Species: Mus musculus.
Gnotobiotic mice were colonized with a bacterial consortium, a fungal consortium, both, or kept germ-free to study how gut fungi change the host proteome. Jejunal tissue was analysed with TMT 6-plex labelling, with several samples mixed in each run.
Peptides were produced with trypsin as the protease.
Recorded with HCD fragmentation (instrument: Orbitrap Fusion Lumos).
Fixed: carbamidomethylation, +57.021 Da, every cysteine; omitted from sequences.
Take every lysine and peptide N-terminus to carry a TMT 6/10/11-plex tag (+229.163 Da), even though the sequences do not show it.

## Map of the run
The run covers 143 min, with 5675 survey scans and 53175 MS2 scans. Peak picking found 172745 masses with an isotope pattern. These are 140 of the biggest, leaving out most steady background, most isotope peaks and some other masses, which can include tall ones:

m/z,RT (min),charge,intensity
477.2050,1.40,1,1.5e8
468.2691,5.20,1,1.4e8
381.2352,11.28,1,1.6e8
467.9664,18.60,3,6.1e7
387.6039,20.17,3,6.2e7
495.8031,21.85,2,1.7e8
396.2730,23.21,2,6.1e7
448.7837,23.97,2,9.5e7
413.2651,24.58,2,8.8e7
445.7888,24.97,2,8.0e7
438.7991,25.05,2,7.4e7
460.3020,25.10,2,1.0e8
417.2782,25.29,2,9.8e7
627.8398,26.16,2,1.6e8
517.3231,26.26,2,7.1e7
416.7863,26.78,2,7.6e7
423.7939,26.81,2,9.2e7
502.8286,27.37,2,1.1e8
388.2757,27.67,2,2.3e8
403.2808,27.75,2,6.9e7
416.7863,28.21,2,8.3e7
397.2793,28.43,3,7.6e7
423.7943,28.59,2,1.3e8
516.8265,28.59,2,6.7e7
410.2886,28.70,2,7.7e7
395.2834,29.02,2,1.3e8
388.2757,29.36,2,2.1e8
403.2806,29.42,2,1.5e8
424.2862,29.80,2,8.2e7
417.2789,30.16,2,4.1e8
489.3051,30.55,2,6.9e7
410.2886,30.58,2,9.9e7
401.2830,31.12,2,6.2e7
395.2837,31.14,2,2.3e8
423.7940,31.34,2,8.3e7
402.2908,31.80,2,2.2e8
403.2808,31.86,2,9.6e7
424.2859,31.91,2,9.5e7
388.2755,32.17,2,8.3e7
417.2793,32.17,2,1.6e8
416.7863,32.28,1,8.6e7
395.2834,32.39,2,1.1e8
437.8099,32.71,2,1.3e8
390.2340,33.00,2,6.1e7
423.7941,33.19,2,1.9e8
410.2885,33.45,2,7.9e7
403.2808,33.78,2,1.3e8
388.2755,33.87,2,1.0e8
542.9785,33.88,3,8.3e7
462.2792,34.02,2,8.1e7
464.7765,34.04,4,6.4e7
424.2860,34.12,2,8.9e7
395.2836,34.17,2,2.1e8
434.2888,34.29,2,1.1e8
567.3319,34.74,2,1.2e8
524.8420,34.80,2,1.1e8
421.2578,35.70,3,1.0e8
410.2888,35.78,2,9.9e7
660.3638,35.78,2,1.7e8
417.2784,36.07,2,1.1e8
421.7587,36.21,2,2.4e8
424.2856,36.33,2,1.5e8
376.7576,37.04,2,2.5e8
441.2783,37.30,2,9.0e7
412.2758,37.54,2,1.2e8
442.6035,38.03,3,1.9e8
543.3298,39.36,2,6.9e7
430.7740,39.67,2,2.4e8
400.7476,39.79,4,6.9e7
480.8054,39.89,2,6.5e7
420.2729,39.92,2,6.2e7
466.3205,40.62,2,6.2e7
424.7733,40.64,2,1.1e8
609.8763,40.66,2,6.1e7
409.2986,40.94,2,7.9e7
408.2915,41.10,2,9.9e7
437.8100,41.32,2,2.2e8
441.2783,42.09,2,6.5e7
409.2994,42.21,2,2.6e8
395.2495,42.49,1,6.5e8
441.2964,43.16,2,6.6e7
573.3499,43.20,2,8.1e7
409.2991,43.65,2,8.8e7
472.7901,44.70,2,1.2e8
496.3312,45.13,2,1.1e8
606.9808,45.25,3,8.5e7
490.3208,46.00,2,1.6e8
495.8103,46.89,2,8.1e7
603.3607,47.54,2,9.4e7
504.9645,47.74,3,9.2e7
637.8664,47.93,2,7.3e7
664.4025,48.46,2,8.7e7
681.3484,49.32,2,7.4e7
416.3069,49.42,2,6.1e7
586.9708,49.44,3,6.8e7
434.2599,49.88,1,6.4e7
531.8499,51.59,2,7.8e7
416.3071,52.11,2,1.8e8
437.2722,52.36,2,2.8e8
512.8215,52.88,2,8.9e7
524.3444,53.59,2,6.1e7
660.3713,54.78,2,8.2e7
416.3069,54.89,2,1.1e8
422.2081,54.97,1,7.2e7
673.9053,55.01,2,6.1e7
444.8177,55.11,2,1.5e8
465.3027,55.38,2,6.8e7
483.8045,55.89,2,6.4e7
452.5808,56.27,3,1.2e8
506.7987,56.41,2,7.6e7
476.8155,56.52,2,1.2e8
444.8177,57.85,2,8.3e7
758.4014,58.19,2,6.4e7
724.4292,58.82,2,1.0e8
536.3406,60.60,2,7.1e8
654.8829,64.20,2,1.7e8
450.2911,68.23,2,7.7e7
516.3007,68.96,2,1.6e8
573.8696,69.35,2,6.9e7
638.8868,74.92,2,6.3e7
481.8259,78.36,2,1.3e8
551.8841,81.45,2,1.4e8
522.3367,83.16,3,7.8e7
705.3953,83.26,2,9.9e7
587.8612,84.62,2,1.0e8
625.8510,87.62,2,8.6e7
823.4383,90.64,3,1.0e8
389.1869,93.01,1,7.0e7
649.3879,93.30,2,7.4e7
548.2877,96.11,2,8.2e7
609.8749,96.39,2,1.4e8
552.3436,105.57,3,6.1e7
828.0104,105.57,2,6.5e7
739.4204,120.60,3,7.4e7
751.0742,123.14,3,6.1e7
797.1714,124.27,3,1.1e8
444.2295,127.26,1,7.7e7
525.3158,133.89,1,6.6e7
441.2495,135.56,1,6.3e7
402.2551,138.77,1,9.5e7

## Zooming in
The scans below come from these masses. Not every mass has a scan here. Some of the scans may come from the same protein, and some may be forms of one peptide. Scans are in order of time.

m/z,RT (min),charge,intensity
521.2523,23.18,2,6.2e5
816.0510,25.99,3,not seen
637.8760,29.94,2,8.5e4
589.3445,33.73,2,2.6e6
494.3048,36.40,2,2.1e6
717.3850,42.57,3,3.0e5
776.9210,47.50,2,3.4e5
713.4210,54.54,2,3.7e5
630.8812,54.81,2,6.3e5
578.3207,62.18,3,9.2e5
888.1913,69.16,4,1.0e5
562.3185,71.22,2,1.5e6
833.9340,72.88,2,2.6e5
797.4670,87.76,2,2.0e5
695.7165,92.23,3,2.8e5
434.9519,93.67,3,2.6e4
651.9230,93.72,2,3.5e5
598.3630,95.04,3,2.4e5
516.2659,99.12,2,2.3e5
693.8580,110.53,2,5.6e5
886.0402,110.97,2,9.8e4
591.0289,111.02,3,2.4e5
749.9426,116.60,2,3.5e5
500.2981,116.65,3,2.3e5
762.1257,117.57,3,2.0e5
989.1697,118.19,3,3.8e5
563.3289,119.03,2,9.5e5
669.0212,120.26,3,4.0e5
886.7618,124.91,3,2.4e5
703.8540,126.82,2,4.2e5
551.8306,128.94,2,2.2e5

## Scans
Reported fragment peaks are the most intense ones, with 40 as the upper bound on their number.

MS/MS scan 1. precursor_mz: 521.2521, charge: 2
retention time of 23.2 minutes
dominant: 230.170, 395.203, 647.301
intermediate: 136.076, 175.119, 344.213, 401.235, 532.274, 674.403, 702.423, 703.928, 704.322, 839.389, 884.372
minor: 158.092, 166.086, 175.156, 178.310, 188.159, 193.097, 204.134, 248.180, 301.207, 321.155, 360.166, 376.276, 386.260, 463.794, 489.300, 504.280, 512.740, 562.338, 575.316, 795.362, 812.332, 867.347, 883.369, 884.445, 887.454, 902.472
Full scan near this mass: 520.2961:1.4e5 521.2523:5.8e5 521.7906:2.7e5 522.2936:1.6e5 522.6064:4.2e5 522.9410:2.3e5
Top hit: NGMDGYR, probability 0.99
Protein: Lysozyme C-1 (Lyz1, P17897)
Fragment annotation: 136.08 immonium Y; 158.09 y1-NH3; 175.12 y1; 230.17 whole tag; 321.16 y2-NH3; 344.21 b1; 395.20 y3; 401.24 b2; 504.28 a3; 512.74 prec-NH3++; 532.27 b3; 647.30 b4; 704.32 b5

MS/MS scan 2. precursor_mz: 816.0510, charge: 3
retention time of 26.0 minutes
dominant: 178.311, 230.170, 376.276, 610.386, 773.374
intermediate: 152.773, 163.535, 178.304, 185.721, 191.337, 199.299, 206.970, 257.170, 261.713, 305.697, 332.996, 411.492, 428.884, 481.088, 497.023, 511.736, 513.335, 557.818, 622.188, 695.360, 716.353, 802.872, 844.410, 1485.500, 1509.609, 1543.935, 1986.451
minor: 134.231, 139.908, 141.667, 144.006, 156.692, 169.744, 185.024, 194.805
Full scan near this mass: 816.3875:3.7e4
Top hit: GGGGGGGSGAAGGGGGENYDDPHK, probability 0.90
Protein: Heterogeneous nuclear ribonucleoprotein L (Hnrnpl, Q8R081)
Fragment annotation: 230.17 whole tag; 257.17 y2++; 305.70 y3++; 376.28 y1; 513.34 y2; 610.39 y3; 716.35 b8; 773.37 b9; 844.41 b10

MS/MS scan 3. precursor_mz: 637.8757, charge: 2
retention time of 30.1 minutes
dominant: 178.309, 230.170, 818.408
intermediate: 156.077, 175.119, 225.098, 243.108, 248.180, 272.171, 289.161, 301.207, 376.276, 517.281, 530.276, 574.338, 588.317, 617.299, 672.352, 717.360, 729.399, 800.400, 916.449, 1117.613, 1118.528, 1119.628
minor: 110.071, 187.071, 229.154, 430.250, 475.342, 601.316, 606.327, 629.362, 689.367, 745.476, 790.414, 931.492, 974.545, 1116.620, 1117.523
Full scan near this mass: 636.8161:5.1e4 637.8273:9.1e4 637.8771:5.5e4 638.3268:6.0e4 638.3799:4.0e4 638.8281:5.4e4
Top hit: ANDAAQVK, probability 0.99
Protein: ATP-dependent translocase ABCB1 (Abcb1a, P21447)
Fragment annotation: 230.17 whole tag; 301.21 b1; 376.28 y1; 475.34 y2; 530.28 b3; 601.32 b4; 629.36 prec-NH3++; 672.35 b5; 745.48 y5; 800.40 b6; 974.55 y7

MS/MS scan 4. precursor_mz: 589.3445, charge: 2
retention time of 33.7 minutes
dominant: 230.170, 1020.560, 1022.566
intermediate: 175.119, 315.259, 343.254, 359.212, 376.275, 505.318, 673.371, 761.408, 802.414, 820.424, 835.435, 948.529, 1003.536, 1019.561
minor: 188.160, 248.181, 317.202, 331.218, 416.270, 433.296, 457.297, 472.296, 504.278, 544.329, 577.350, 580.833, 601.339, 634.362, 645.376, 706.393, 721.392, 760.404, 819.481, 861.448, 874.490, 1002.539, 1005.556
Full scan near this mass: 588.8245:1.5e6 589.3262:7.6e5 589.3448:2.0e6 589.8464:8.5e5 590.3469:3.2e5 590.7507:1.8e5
Top hit: ELEGSGK, probability 0.99
Protein: ATP-dependent translocase ABCB1 (Abcb1a, P21447)
Fragment annotation: 230.17 whole tag; 331.22 a1; 359.21 b1; 376.28 y1; 416.27 y2-NH3; 433.30 y2; 472.30 b2; 577.35 y4; 580.83 prec-NH3++; 601.34 b3; 706.39 y5; 802.41 b6; 819.48 y6

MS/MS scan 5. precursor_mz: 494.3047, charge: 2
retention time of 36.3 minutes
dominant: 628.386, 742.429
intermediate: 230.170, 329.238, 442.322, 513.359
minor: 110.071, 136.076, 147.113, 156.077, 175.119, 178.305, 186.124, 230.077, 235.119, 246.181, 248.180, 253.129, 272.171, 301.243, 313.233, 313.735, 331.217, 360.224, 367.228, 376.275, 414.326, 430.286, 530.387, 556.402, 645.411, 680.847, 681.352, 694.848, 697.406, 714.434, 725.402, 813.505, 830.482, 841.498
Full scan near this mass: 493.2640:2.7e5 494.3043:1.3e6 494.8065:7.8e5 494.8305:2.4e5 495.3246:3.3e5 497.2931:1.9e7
Top hit: unassigned

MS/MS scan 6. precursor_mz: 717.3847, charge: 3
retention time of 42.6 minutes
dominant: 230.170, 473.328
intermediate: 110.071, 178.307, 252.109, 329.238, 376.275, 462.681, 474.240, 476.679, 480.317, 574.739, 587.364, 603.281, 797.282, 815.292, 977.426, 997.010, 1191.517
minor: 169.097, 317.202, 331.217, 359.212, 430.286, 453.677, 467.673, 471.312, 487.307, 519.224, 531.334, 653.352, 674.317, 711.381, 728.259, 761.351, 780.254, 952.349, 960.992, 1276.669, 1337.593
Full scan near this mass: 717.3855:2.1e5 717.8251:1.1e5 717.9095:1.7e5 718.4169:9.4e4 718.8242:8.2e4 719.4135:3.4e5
Top hit: EDEASTDVDEKPK, probability 0.99
Protein: Monocarboxylate transporter 1 (Slc16a1, P53986)
Fragment annotation: 230.17 whole tag; 331.22 a1; 359.21 b1; 376.28 y1; 471.31 y4-H2O++; 473.33 y2; 474.24 b2; 480.32 y4++; 587.36 y6++; 603.28 b3; 674.32 b4; 711.38 prec-H2O+++; 761.35 b5; 977.43 b7; 1191.52 b9

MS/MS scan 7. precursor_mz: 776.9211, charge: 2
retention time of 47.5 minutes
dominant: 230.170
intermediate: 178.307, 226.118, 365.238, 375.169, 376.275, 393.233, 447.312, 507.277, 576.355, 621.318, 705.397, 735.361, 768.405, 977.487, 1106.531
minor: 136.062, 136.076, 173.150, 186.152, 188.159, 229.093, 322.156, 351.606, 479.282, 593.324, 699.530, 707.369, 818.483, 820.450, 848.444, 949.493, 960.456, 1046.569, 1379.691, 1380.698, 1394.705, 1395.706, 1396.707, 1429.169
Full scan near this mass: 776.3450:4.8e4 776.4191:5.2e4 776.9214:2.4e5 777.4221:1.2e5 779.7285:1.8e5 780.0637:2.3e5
Top hit: YNNNLEEAK, probability 0.99
Protein: ATP-dependent translocase ABCB1 (Abcb1a, P21447)
Fragment annotation: 136.08 immonium Y; 229.09 internal NN; 230.17 whole tag; 365.24 a1; 376.28 y1; 393.23 b1; 447.31 y2; 479.28 a2; 507.28 b2; 576.36 y3; 593.32 a3; 621.32 b3; 705.40 y4; 707.37 a4; 735.36 b4; 768.41 prec-NH3++; 818.48 y5; 820.45 a5; 848.44 b5; 949.49 a6; 960.46 b6-NH3; 977.49 b6; 1046.57 y7; 1106.53 b7

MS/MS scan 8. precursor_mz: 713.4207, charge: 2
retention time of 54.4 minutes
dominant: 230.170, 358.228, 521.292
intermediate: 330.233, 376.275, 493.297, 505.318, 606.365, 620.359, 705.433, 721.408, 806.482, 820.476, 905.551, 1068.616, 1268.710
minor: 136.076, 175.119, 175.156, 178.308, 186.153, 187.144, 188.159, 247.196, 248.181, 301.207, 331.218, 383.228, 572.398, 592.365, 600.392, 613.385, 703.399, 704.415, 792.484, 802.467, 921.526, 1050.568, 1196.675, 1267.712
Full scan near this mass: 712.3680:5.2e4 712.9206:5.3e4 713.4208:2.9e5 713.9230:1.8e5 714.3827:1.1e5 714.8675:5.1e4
Top hit: QYVTVTEK, probability 0.99
Protein: E3 ubiquitin-protein ligase TRIM31 (Trim31, Q8R0K2)
Fragment annotation: 136.08 immonium Y; 230.17 whole tag; 330.23 a1; 358.23 b1; 376.28 y1; 493.30 a2; 505.32 y2; 521.29 b2; 592.37 a3; 606.37 y3; 620.36 b3; 703.40 b4-H2O; 704.42 prec-H2O++; 705.43 y4; 721.41 b4; 792.48 a5; 802.47 b5-H2O; 806.48 y5; 820.48 b5; 905.55 y6; 921.53 b6; 1050.57 b7; 1068.62 y7

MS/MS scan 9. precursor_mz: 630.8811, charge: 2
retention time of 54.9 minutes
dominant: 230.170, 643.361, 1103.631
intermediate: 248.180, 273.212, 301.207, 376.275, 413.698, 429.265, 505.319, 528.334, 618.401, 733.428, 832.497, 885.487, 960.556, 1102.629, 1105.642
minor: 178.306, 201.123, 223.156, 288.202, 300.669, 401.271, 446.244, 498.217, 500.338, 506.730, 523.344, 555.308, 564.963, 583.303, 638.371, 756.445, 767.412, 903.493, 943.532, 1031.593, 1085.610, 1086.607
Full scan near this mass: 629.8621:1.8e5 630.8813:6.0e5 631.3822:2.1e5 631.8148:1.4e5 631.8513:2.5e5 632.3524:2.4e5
Top hit: AQVDLEK, probability 0.99
Protein: E3 ubiquitin-protein ligase TRIM31 (Trim31, Q8R0K2)
Fragment annotation: 230.17 whole tag; 273.21 a1; 301.21 b1; 376.28 y1; 401.27 a2; 429.27 b2; 500.34 a3; 505.32 y2; 528.33 b3; 618.40 y3; 643.36 b4; 733.43 y4; 756.45 b5; 832.50 y5; 885.49 b6; 943.53 y6-NH3; 960.56 y6

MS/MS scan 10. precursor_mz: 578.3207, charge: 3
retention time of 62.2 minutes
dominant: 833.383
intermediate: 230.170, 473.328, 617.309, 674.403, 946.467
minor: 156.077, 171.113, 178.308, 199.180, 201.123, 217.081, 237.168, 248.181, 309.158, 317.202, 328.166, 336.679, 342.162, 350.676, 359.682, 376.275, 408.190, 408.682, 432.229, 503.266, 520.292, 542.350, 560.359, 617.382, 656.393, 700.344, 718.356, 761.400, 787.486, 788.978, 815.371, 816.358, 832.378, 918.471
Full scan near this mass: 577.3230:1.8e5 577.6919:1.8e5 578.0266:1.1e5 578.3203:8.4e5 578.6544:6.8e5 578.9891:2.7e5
Top hit: SDANTDLIGGSPK, probability 0.99
Protein: Monocarboxylate transporter 1 (Slc16a1, P53986)
Fragment annotation: 171.11 internal IG; 217.08 internal TD; 230.17 whole tag; 237.17 y2++; 317.20 b1; 376.28 y1; 432.23 b2; 473.33 y2; 503.27 b3; 542.35 y3-H2O; 560.36 y3; 617.31 b4; 617.38 y4; 656.39 y5-H2O; 674.40 y5; 700.34 b5-H2O; 718.36 b5; 787.49 y6; 815.37 b6-H2O; 816.36 b6-NH3; 833.38 b6; 918.47 a7; 946.47 b7

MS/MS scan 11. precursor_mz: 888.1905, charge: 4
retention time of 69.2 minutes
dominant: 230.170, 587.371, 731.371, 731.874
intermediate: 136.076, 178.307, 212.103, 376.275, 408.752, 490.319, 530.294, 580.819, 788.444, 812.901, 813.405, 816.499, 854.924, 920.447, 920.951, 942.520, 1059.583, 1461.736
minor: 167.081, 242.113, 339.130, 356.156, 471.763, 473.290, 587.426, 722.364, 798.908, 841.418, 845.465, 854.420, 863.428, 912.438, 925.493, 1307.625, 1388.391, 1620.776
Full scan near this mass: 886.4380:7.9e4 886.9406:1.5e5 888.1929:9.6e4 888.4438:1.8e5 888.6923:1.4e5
Top hit: KNDQDTWDYTNPNLSGQGDPGSNPNK, probability 0.99
Protein: Heterogeneous nuclear ribonucleoprotein L (Hnrnpl, Q8R081)
Fragment annotation: 136.08 immonium Y; 212.10 internal NP; 230.17 whole tag; 242.11 internal PGS; 356.16 internal PGSN; 376.28 y1; 408.75 b3++; 471.76 y7++; 473.29 y2-NH3; 490.32 y2; 530.29 b5++; 580.82 b6++; 587.37 y3; 587.43 b1; 722.36 b8-H2O++; 731.37 b8++; 731.87 b8++ 13C; 788.44 y5; 812.90 b9++; 813.41 b9++ 13C; 816.50 b3; 845.47 y6; 854.42 b10-H2O++; 854.92 b10-H2O++ 13C; 863.43 b10++; 920.45 b11++; 920.95 b11++ 13C; 925.49 y7-NH3; 942.52 y7; 1059.58 b5; 1461.74 b8

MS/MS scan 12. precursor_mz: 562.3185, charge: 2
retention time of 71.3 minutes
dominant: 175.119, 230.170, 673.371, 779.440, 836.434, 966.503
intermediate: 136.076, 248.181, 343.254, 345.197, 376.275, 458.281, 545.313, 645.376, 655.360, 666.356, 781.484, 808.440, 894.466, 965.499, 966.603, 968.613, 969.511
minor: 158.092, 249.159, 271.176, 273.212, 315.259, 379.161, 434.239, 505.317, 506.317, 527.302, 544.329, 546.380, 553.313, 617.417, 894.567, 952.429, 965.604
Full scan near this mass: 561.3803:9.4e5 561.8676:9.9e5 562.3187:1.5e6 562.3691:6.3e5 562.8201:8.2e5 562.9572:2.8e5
Top hit: DLSQYIR, probability 0.99
Protein: Lysozyme C-1 (Lyz1, P17897) (or a close relative)
Fragment annotation: 136.08 immonium Y; 158.09 y1-NH3; 175.12 y1; 230.17 whole tag; 271.18 y2-NH3; 345.20 b1; 379.16 internal SQY; 434.24 y3-NH3; 458.28 b2; 527.30 b3-H2O; 545.31 b3; 553.31 prec-H2O++; 645.38 a4; 655.36 b4-H2O; 666.36 y5; 673.37 b4; 779.44 y6; 808.44 a5; 836.43 b5

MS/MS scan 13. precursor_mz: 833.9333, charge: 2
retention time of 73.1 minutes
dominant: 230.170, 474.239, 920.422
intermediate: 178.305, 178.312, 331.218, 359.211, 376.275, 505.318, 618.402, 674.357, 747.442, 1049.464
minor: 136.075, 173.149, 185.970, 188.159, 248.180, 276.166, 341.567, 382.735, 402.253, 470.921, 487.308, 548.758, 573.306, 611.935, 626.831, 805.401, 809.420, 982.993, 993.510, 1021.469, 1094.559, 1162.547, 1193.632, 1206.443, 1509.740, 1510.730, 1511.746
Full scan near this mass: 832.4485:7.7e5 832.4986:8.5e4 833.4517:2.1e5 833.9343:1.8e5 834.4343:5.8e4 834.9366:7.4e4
Top hit: EDVTMDEIEK, probability 0.99
Protein: ATP-dependent translocase ABCB1 (Abcb1a, P21447) (or a close relative)
Fragment annotation: 230.17 whole tag; 331.22 a1; 359.21 b1; 376.28 y1; 474.24 b2; 487.31 y2-H2O; 505.32 y2; 573.31 b3; 618.40 y3; 674.36 b4; 747.44 y4; 805.40 b5; 920.42 b6; 993.51 y6; 1021.47 a7; 1049.46 b7; 1094.56 y7; 1162.55 b8; 1193.63 y8

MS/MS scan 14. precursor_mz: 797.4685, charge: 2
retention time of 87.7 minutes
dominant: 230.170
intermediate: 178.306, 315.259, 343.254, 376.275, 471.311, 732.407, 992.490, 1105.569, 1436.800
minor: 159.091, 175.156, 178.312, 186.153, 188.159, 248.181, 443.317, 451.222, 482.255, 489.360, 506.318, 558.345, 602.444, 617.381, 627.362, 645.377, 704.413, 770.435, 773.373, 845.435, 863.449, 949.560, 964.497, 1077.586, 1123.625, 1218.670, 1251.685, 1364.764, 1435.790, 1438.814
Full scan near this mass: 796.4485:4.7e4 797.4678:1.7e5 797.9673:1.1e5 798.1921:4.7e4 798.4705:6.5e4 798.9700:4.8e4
Top hit: LQSSSMELLK, probability 0.99
Protein: E3 ubiquitin-protein ligase TRIM31 (Trim31, Q8R0K2)
Fragment annotation: 230.17 whole tag; 315.26 a1; 343.25 b1; 376.28 y1; 443.32 a2; 471.31 b2; 489.36 y2; 558.35 b3; 602.44 y3; 617.38 a4; 627.36 b4-H2O; 645.38 b4; 704.41 a5; 732.41 b5; 845.44 b6-H2O; 863.45 b6; 949.56 y6; 964.50 a7; 992.49 b7; 1077.59 a8; 1105.57 b8; 1123.63 y8; 1218.67 b9; 1251.69 y9

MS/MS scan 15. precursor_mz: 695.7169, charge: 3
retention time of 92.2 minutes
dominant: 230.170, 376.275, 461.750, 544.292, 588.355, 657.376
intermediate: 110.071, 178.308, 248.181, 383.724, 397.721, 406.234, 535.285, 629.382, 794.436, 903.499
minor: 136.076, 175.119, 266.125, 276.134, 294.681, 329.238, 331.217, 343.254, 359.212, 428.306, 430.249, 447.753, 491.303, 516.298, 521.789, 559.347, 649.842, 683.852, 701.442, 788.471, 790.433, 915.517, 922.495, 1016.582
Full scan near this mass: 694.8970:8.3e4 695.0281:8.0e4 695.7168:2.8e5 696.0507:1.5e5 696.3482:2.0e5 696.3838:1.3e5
Top hit: EANIHQFIDSLPDK, probability 0.99
Protein: ATP-dependent translocase ABCB1 (Abcb1a, P21447) (or a close relative)
Fragment annotation: 110.07 immonium H; 230.17 whole tag; 266.13 internal HQ; 276.13 internal QF; 294.68 y3++; 331.22 a1; 359.21 b1; 376.28 y1; 397.72 b5++; 430.25 b2; 461.75 b6++; 491.30 y2; 516.30 a3; 535.29 b7++; 544.29 b3; 588.36 y3; 629.38 a4; 657.38 b4; 683.85 b10-H2O++; 701.44 y4; 788.47 y5; 794.44 b5; 903.50 y6; 922.50 b6; 1016.58 y7

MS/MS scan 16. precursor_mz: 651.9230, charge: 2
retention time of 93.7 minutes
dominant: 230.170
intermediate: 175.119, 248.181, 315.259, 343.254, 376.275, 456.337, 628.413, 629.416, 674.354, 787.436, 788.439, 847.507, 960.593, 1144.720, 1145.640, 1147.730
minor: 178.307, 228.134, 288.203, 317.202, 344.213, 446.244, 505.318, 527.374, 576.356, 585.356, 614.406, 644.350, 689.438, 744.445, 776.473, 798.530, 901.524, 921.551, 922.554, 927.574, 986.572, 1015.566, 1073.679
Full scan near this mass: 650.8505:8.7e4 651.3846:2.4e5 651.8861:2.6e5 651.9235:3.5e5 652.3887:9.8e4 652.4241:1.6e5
Top hit: LLASLAEK, probability 0.99
Protein: E3 ubiquitin-protein ligase TRIM31 (Trim31, Q8R0K2)
Fragment annotation: 230.17 whole tag; 315.26 a1; 343.25 b1; 376.28 y1; 456.34 b2; 505.32 y2; 527.37 b3; 576.36 y3; 614.41 b4; 689.44 y4; 776.47 y5; 798.53 b6; 847.51 y6; 927.57 b7; 960.59 y7

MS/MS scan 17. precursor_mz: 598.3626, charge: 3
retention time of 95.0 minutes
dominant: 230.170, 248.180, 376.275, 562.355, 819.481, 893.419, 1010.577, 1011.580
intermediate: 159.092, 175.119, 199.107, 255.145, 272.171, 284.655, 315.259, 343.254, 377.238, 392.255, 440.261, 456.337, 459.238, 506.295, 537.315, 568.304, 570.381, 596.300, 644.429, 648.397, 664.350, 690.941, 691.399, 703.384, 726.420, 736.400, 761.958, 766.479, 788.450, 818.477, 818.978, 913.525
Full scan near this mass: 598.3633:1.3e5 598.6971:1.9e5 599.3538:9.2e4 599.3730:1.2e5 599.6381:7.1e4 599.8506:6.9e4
Top hit: ILNGRPPLGFLNPR, probability 0.99
Protein: Tripeptidyl-peptidase 1 (Tpp1, O89023)
Fragment annotation: 175.12 y1; 230.17 whole tag; 255.15 y2-NH3; 272.17 y2; 315.26 a1; 343.25 b1; 392.26 b5++; 456.34 b2; 570.38 b3; 703.38 y6; 766.48 b5-NH3; 913.53 y8; 1010.58 y9; 1011.58 y9 13C
Likely interfering peptide: FASENDLPEWK [z=3] - 376.28 y1; 562.36 y2; 664.35 b4; 691.40 y3; 788.45 y4; 893.42 b6

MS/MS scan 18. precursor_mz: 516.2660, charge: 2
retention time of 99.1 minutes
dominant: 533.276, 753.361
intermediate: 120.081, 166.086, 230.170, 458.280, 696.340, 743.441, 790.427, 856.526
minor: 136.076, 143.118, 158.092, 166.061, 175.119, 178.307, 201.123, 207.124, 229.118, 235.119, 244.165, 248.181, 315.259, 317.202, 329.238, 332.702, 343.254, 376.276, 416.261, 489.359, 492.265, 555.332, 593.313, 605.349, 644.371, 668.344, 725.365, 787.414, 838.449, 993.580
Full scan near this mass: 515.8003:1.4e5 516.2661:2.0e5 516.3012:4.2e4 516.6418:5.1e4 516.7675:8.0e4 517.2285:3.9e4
Top hit: STDYGIF, probability 0.95
Protein: Lysozyme C-1 (Lyz1, P17897) (or a close relative)
Fragment annotation: 120.08 immonium F; 136.08 immonium Y; 166.09 y1; 230.17 whole tag; 317.20 b1; 533.28 b3; 668.34 a4; 696.34 b4; 725.37 a5; 753.36 b5

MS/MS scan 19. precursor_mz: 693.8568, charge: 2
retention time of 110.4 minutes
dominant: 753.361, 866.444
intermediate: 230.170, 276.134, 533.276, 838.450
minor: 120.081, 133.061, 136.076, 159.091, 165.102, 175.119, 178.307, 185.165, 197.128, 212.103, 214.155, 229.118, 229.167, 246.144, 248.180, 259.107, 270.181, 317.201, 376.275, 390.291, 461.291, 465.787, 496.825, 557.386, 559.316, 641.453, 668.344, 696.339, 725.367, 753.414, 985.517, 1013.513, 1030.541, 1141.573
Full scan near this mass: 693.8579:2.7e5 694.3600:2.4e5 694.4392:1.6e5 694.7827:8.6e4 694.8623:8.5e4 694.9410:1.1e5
Against scan 18, this peptide measures about 355.18 Da heavier. Shared peaks include that scan's b1, b3, b4 and b5.
Top hit: STDYGIFQIN, probability 0.99
Protein: Lysozyme C-1 (Lyz1, P17897) (or a close relative)
Fragment annotation: 120.08 immonium F; 133.06 y1; 136.08 immonium Y; 229.12 y2-NH3; 230.17 whole tag; 246.14 y2; 276.13 internal FQ; 317.20 b1; 533.28 b3; 668.34 a4; 696.34 b4; 725.37 a5; 753.36 b5; 838.45 a6; 866.44 b6; 985.52 a7; 1013.51 b7; 1141.57 b8

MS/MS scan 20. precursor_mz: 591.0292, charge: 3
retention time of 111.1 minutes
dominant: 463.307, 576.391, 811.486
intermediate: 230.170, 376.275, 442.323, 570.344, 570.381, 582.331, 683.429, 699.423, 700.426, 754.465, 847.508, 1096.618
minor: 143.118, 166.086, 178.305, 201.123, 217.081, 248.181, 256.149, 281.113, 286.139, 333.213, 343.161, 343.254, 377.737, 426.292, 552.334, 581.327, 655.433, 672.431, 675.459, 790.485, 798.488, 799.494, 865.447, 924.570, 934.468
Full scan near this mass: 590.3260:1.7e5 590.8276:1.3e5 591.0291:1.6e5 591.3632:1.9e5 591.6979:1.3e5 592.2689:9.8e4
Top hit: PVGSLAGIGDVLSK, probability 0.99
Protein: Barrier-to-autointegration factor (Banf1, O54962)
Fragment annotation: 201.12 internal SL; 230.17 whole tag; 286.14 internal IGD; 343.16 internal GIGD; 376.28 y1; 426.29 b2; 463.31 y2; 552.33 b4-H2O; 570.34 b4; 576.39 y3; 655.43 a5; 675.46 y4; 683.43 b5; 754.47 b6; 790.49 y5; 811.49 b7; 847.51 y6; 924.57 b8; 1096.62 b10

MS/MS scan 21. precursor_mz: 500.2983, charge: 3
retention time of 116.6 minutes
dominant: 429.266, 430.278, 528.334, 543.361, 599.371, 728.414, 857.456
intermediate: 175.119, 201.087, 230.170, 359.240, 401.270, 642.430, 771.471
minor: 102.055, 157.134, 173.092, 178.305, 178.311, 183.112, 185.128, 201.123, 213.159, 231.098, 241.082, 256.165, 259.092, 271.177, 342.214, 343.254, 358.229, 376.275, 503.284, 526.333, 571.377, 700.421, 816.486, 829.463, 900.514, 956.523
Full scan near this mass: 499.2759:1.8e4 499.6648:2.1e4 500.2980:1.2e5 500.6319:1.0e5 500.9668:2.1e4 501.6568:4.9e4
Top hit: AGAVAEEVLAAIR, probability 0.99
Protein: ATP-dependent translocase ABCB1 (Abcb1a, P21447) (or a close relative)
Fragment annotation: 102.06 immonium E; 157.13 internal LA-CO; 173.09 internal AE-CO; 175.12 y1; 185.13 internal LA; 201.09 internal AE; 213.16 internal VL; 230.17 whole tag; 231.10 internal EE-CO; 241.08 internal EE-H2O; 256.17 internal LAA; 259.09 internal EE; 271.18 y2-NH3; 342.21 y3-NH3; 358.23 b2; 359.24 y3; 401.27 a3; 429.27 b3; 430.28 y4; 526.33 y5-NH3; 528.33 b4; 543.36 y5; 571.38 a5; 599.37 b5; 642.43 y6; 700.42 a6; 728.41 b6; 771.47 y7; 829.46 a7; 857.46 b7; 900.51 y8; 956.52 b8

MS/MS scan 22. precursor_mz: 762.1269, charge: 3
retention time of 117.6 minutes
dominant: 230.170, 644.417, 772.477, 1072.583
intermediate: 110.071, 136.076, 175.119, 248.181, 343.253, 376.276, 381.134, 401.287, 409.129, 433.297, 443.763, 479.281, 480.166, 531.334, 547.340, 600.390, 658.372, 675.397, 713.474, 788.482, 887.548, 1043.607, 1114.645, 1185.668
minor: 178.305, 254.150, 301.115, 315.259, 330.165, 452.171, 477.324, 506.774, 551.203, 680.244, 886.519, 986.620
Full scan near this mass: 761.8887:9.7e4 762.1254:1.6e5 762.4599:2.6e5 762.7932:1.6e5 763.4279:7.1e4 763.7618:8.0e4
Top hit: LSTIQNADLIVVIQNGK, probability 0.99
Protein: ATP-dependent translocase ABCB1 (Abcb1a, P21447)
Fragment annotation: 230.17 whole tag; 301.12 internal NAD; 315.26 a1; 343.25 b1; 376.28 y1; 433.30 y2; 531.33 b3; 547.34 y3; 644.42 b4; 658.37 y4-NH3; 675.40 y4; 772.48 b5; 788.48 y5; 886.52 b6; 887.55 y6; 986.62 y7; 1072.58 b8; 1185.67 b9

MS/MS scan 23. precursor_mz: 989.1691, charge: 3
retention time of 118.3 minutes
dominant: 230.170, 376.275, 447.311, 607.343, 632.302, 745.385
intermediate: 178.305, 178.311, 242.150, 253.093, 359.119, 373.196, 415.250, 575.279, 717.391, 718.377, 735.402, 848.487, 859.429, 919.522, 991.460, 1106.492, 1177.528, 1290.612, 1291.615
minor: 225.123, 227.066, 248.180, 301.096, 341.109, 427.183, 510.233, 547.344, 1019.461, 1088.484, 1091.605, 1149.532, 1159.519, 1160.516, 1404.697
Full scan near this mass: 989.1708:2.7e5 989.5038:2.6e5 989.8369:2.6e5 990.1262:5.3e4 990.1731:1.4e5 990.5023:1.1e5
Top hit: NACGINCSALLQDDITAAIQCAK, probability 0.99
Protein: Lysozyme C-1 (Lyz1, P17897) (or a close relative)
Fragment annotation: 230.17 whole tag; 242.15 internal LQ; 359.12 internal QDD; 376.28 y1; 415.25 b2; 447.31 y2; 575.28 b3; 607.34 y3; 632.30 b4; 717.39 y4-H2O; 718.38 y4-NH3; 735.40 y4; 745.39 b5; 848.49 y5; 859.43 b6; 919.52 y6; 991.46 a7; 1019.46 b7; 1088.48 b8-H2O; 1091.61 y8; 1106.49 b8; 1149.53 a9; 1159.52 b9-H2O; 1160.52 b9-H2O 13C; 1177.53 b9; 1290.61 b10; 1291.62 b10 13C

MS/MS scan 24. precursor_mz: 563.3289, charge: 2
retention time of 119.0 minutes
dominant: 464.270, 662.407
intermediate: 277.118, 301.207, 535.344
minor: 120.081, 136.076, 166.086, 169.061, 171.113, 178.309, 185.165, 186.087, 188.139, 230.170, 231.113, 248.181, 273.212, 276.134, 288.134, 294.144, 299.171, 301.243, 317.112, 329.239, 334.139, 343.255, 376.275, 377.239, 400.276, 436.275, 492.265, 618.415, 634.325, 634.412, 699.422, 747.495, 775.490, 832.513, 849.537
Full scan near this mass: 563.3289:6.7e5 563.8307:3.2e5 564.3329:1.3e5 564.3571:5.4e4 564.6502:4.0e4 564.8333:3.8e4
Top hit: AYVVLGQF, probability 0.99
Protein: Barrier-to-autointegration factor (Banf1, O54962)
Fragment annotation: 120.08 immonium F; 136.08 immonium Y; 166.09 y1; 171.11 internal LG; 186.09 internal GQ; 230.17 whole tag; 273.21 a1; 276.13 y2-H2O; 277.12 y2-NH3; 294.14 y2; 299.17 internal LGQ; 301.21 b1; 334.14 y3-NH3; 436.28 a2; 464.27 b2; 535.34 a3; 634.41 a4; 662.41 b4; 747.50 a5; 775.49 b5; 832.51 b6

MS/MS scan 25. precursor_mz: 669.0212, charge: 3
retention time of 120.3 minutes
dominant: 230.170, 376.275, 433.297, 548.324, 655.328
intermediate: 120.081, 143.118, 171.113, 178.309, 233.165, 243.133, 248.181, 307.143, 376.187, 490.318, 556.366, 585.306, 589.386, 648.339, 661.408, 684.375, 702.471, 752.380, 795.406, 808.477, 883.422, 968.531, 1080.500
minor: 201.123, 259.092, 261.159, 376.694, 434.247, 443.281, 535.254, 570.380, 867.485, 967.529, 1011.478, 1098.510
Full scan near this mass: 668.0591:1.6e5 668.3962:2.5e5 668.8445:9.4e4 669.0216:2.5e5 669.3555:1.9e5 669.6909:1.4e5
Top hit: FYDPMAGSVFLDGK, probability 0.99
Protein: ATP-dependent translocase ABCB1 (Abcb1a, P21447) (or a close relative)
Fragment annotation: 120.08 immonium F; 230.17 whole tag; 233.17 internal FL-CO; 261.16 internal FL; 376.19 internal FLD; 376.28 y1; 433.30 y2; 548.32 y3; 655.33 b3; 661.41 y4; 752.38 b4; 808.48 y5; 883.42 b5; 1011.48 b7; 1080.50 b8-H2O; 1098.51 b8

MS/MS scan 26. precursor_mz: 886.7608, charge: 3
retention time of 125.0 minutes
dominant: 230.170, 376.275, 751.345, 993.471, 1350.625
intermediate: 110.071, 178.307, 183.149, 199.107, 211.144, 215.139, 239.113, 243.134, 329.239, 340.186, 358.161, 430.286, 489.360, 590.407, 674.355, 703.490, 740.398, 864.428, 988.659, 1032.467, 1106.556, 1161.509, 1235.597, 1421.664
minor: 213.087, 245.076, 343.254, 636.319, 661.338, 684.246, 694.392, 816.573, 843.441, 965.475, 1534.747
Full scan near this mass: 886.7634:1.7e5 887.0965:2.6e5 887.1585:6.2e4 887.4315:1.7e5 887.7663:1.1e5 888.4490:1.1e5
Top hit: VTEDENDEPIEIPSEDDGTVLL, probability 0.60 / something unlisted, probability 0.40
Protein: TAR DNA-binding protein 43 (Tardbp, Q921F2), if the peptide is right
Fragment annotation: 230.17 whole tag; 329.24 b1; 430.29 b2; 674.36 b4; 1032.47 b7; 1161.51 b8

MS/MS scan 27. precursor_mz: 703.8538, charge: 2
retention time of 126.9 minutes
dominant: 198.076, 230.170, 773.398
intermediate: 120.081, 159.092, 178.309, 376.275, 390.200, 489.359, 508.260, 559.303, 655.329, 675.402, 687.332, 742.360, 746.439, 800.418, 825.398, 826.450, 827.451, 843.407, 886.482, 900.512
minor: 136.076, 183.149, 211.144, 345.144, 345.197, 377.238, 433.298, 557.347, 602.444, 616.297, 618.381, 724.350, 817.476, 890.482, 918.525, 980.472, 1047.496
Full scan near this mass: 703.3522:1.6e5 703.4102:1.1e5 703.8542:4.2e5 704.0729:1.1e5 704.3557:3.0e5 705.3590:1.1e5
Top hit: DYFSTFGEVL, probability 0.99
Protein: TAR DNA-binding protein 43 (Tardbp, Q921F2)
Fragment annotation: 120.08 immonium F; 136.08 immonium Y; 230.17 whole tag; 345.20 b1; 508.26 b2; 655.33 b3; 724.35 b4-H2O; 742.36 b4; 825.40 b5-H2O; 843.41 b5; 1047.50 b7

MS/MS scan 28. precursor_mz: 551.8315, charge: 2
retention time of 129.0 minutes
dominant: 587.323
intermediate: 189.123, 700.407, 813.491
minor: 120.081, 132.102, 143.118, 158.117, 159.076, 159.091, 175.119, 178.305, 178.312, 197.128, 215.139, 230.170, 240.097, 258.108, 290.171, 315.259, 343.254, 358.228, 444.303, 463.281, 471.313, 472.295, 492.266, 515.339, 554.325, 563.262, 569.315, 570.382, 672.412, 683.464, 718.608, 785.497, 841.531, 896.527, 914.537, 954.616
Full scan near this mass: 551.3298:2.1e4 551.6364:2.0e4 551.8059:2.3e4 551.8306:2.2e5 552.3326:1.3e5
Top hit: LEDILTGL, probability 0.99
Protein: Haloacid dehalogenase-like hydrolase domain-containing protein 3 (Hdhd3, Q9CYW4)
Fragment annotation: 132.10 y1; 159.08 internal TG; 189.12 y2; 197.13 internal LT-H2O; 215.14 internal LT; 230.17 whole tag; 290.17 y3; 315.26 a1; 343.25 b1; 444.30 a2; 472.30 b2; 569.32 b3-H2O; 587.32 b3; 672.41 a4; 700.41 b4; 785.50 a5; 813.49 b5; 896.53 b6-H2O; 914.54 b6

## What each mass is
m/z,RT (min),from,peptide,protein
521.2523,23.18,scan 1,NGMDGYR,Lyz1
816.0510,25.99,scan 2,GGGGGGGSGAAGGGGGENYDDPHK,Hnrnpl
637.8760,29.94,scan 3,ANDAAQVK,Abcb1a
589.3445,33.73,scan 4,ELEGSGK,Abcb1a
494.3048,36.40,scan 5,unknown,-
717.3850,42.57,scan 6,EDEASTDVDEKPK,Slc16a1
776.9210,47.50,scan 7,YNNNLEEAK,Abcb1a
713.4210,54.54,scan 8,QYVTVTEK,Trim31
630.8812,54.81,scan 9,AQVDLEK,Trim31
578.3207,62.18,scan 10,SDANTDLIGGSPK,Slc16a1
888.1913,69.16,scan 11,KNDQDTWDYTNPNLSGQGDPGSNPNK,Hnrnpl
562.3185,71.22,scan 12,DLSQYIR,Lyz1 (or a close relative)
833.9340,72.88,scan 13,EDVTMDEIEK,Abcb1a (or a close relative)
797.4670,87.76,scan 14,LQSSSMELLK,Trim31
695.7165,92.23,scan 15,EANIHQFIDSLPDK,Abcb1a (or a close relative)
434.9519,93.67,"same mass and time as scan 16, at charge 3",LLASLAEK,Trim31
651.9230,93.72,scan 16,LLASLAEK,Trim31
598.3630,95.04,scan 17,ILNGRPPLGFLNPR,Tpp1
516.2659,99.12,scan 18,STDYGIF,Lyz1 (or a close relative)
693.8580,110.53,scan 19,STDYGIFQIN,Lyz1 (or a close relative)
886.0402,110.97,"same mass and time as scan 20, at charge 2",PVGSLAGIGDVLSK,Banf1
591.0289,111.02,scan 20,PVGSLAGIGDVLSK,Banf1
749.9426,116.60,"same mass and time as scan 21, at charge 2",AGAVAEEVLAAIR,Abcb1a (or a close relative)
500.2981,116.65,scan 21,AGAVAEEVLAAIR,Abcb1a (or a close relative)
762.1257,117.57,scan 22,LSTIQNADLIVVIQNGK,Abcb1a
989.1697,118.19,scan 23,NACGINCSALLQDDITAAIQCAK,Lyz1 (or a close relative)
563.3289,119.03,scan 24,AYVVLGQF,Banf1
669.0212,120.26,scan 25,FYDPMAGSVFLDGK,Abcb1a (or a close relative)
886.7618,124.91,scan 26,VTEDENDEPIEIPSEDDGTVLL (uncertain),"Tardbp, if the peptide is right"
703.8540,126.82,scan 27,DYFSTFGEVL,Tardbp
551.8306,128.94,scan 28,LEDILTGL,Hdhd3

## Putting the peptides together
- Scans 1, 12, 18, 19 and 23: 5 peptides of Lysozyme C-1 (Lyz1, P17897). These scans cover residues 33-39, 69-78, 93-115 and 138-144 of its 148 residues. 4 of the peptides could also come from a close relative.
- Scans 2 and 11: 2 peptides of Heterogeneous nuclear ribonucleoprotein L (Hnrnpl, Q8R081). These scans cover residues 71-94 and 274-299 of its 586 residues.
- Scans 3, 4, 7, 13, 15, 21, 22 and 25: 8 peptides of ATP-dependent translocase ABCB1 (Abcb1a, P21447). These scans cover residues 246-258, 273-281, 489-498, 815-822, 885-891, 1082-1095, 1147-1160 and 1230-1246 of its 1276 residues. 4 of the peptides could also come from a close relative.
- Scans 6 and 10: 2 peptides of Monocarboxylate transporter 1 (Slc16a1, P53986). These scans cover residues 220-232 and 457-469 of its 493 residues.
- Scans 8, 9, 14 and 16: 4 peptides of E3 ubiquitin-protein ligase TRIM31 (Trim31, Q8R0K2). These scans cover residues 69-76, 171-177, 215-222 and 238-247 of its 507 residues.
- Scans 20 and 24: 2 peptides of Barrier-to-autointegration factor (Banf1, O54962). These scans cover residues 19-32 and 42-49 of its 89 residues.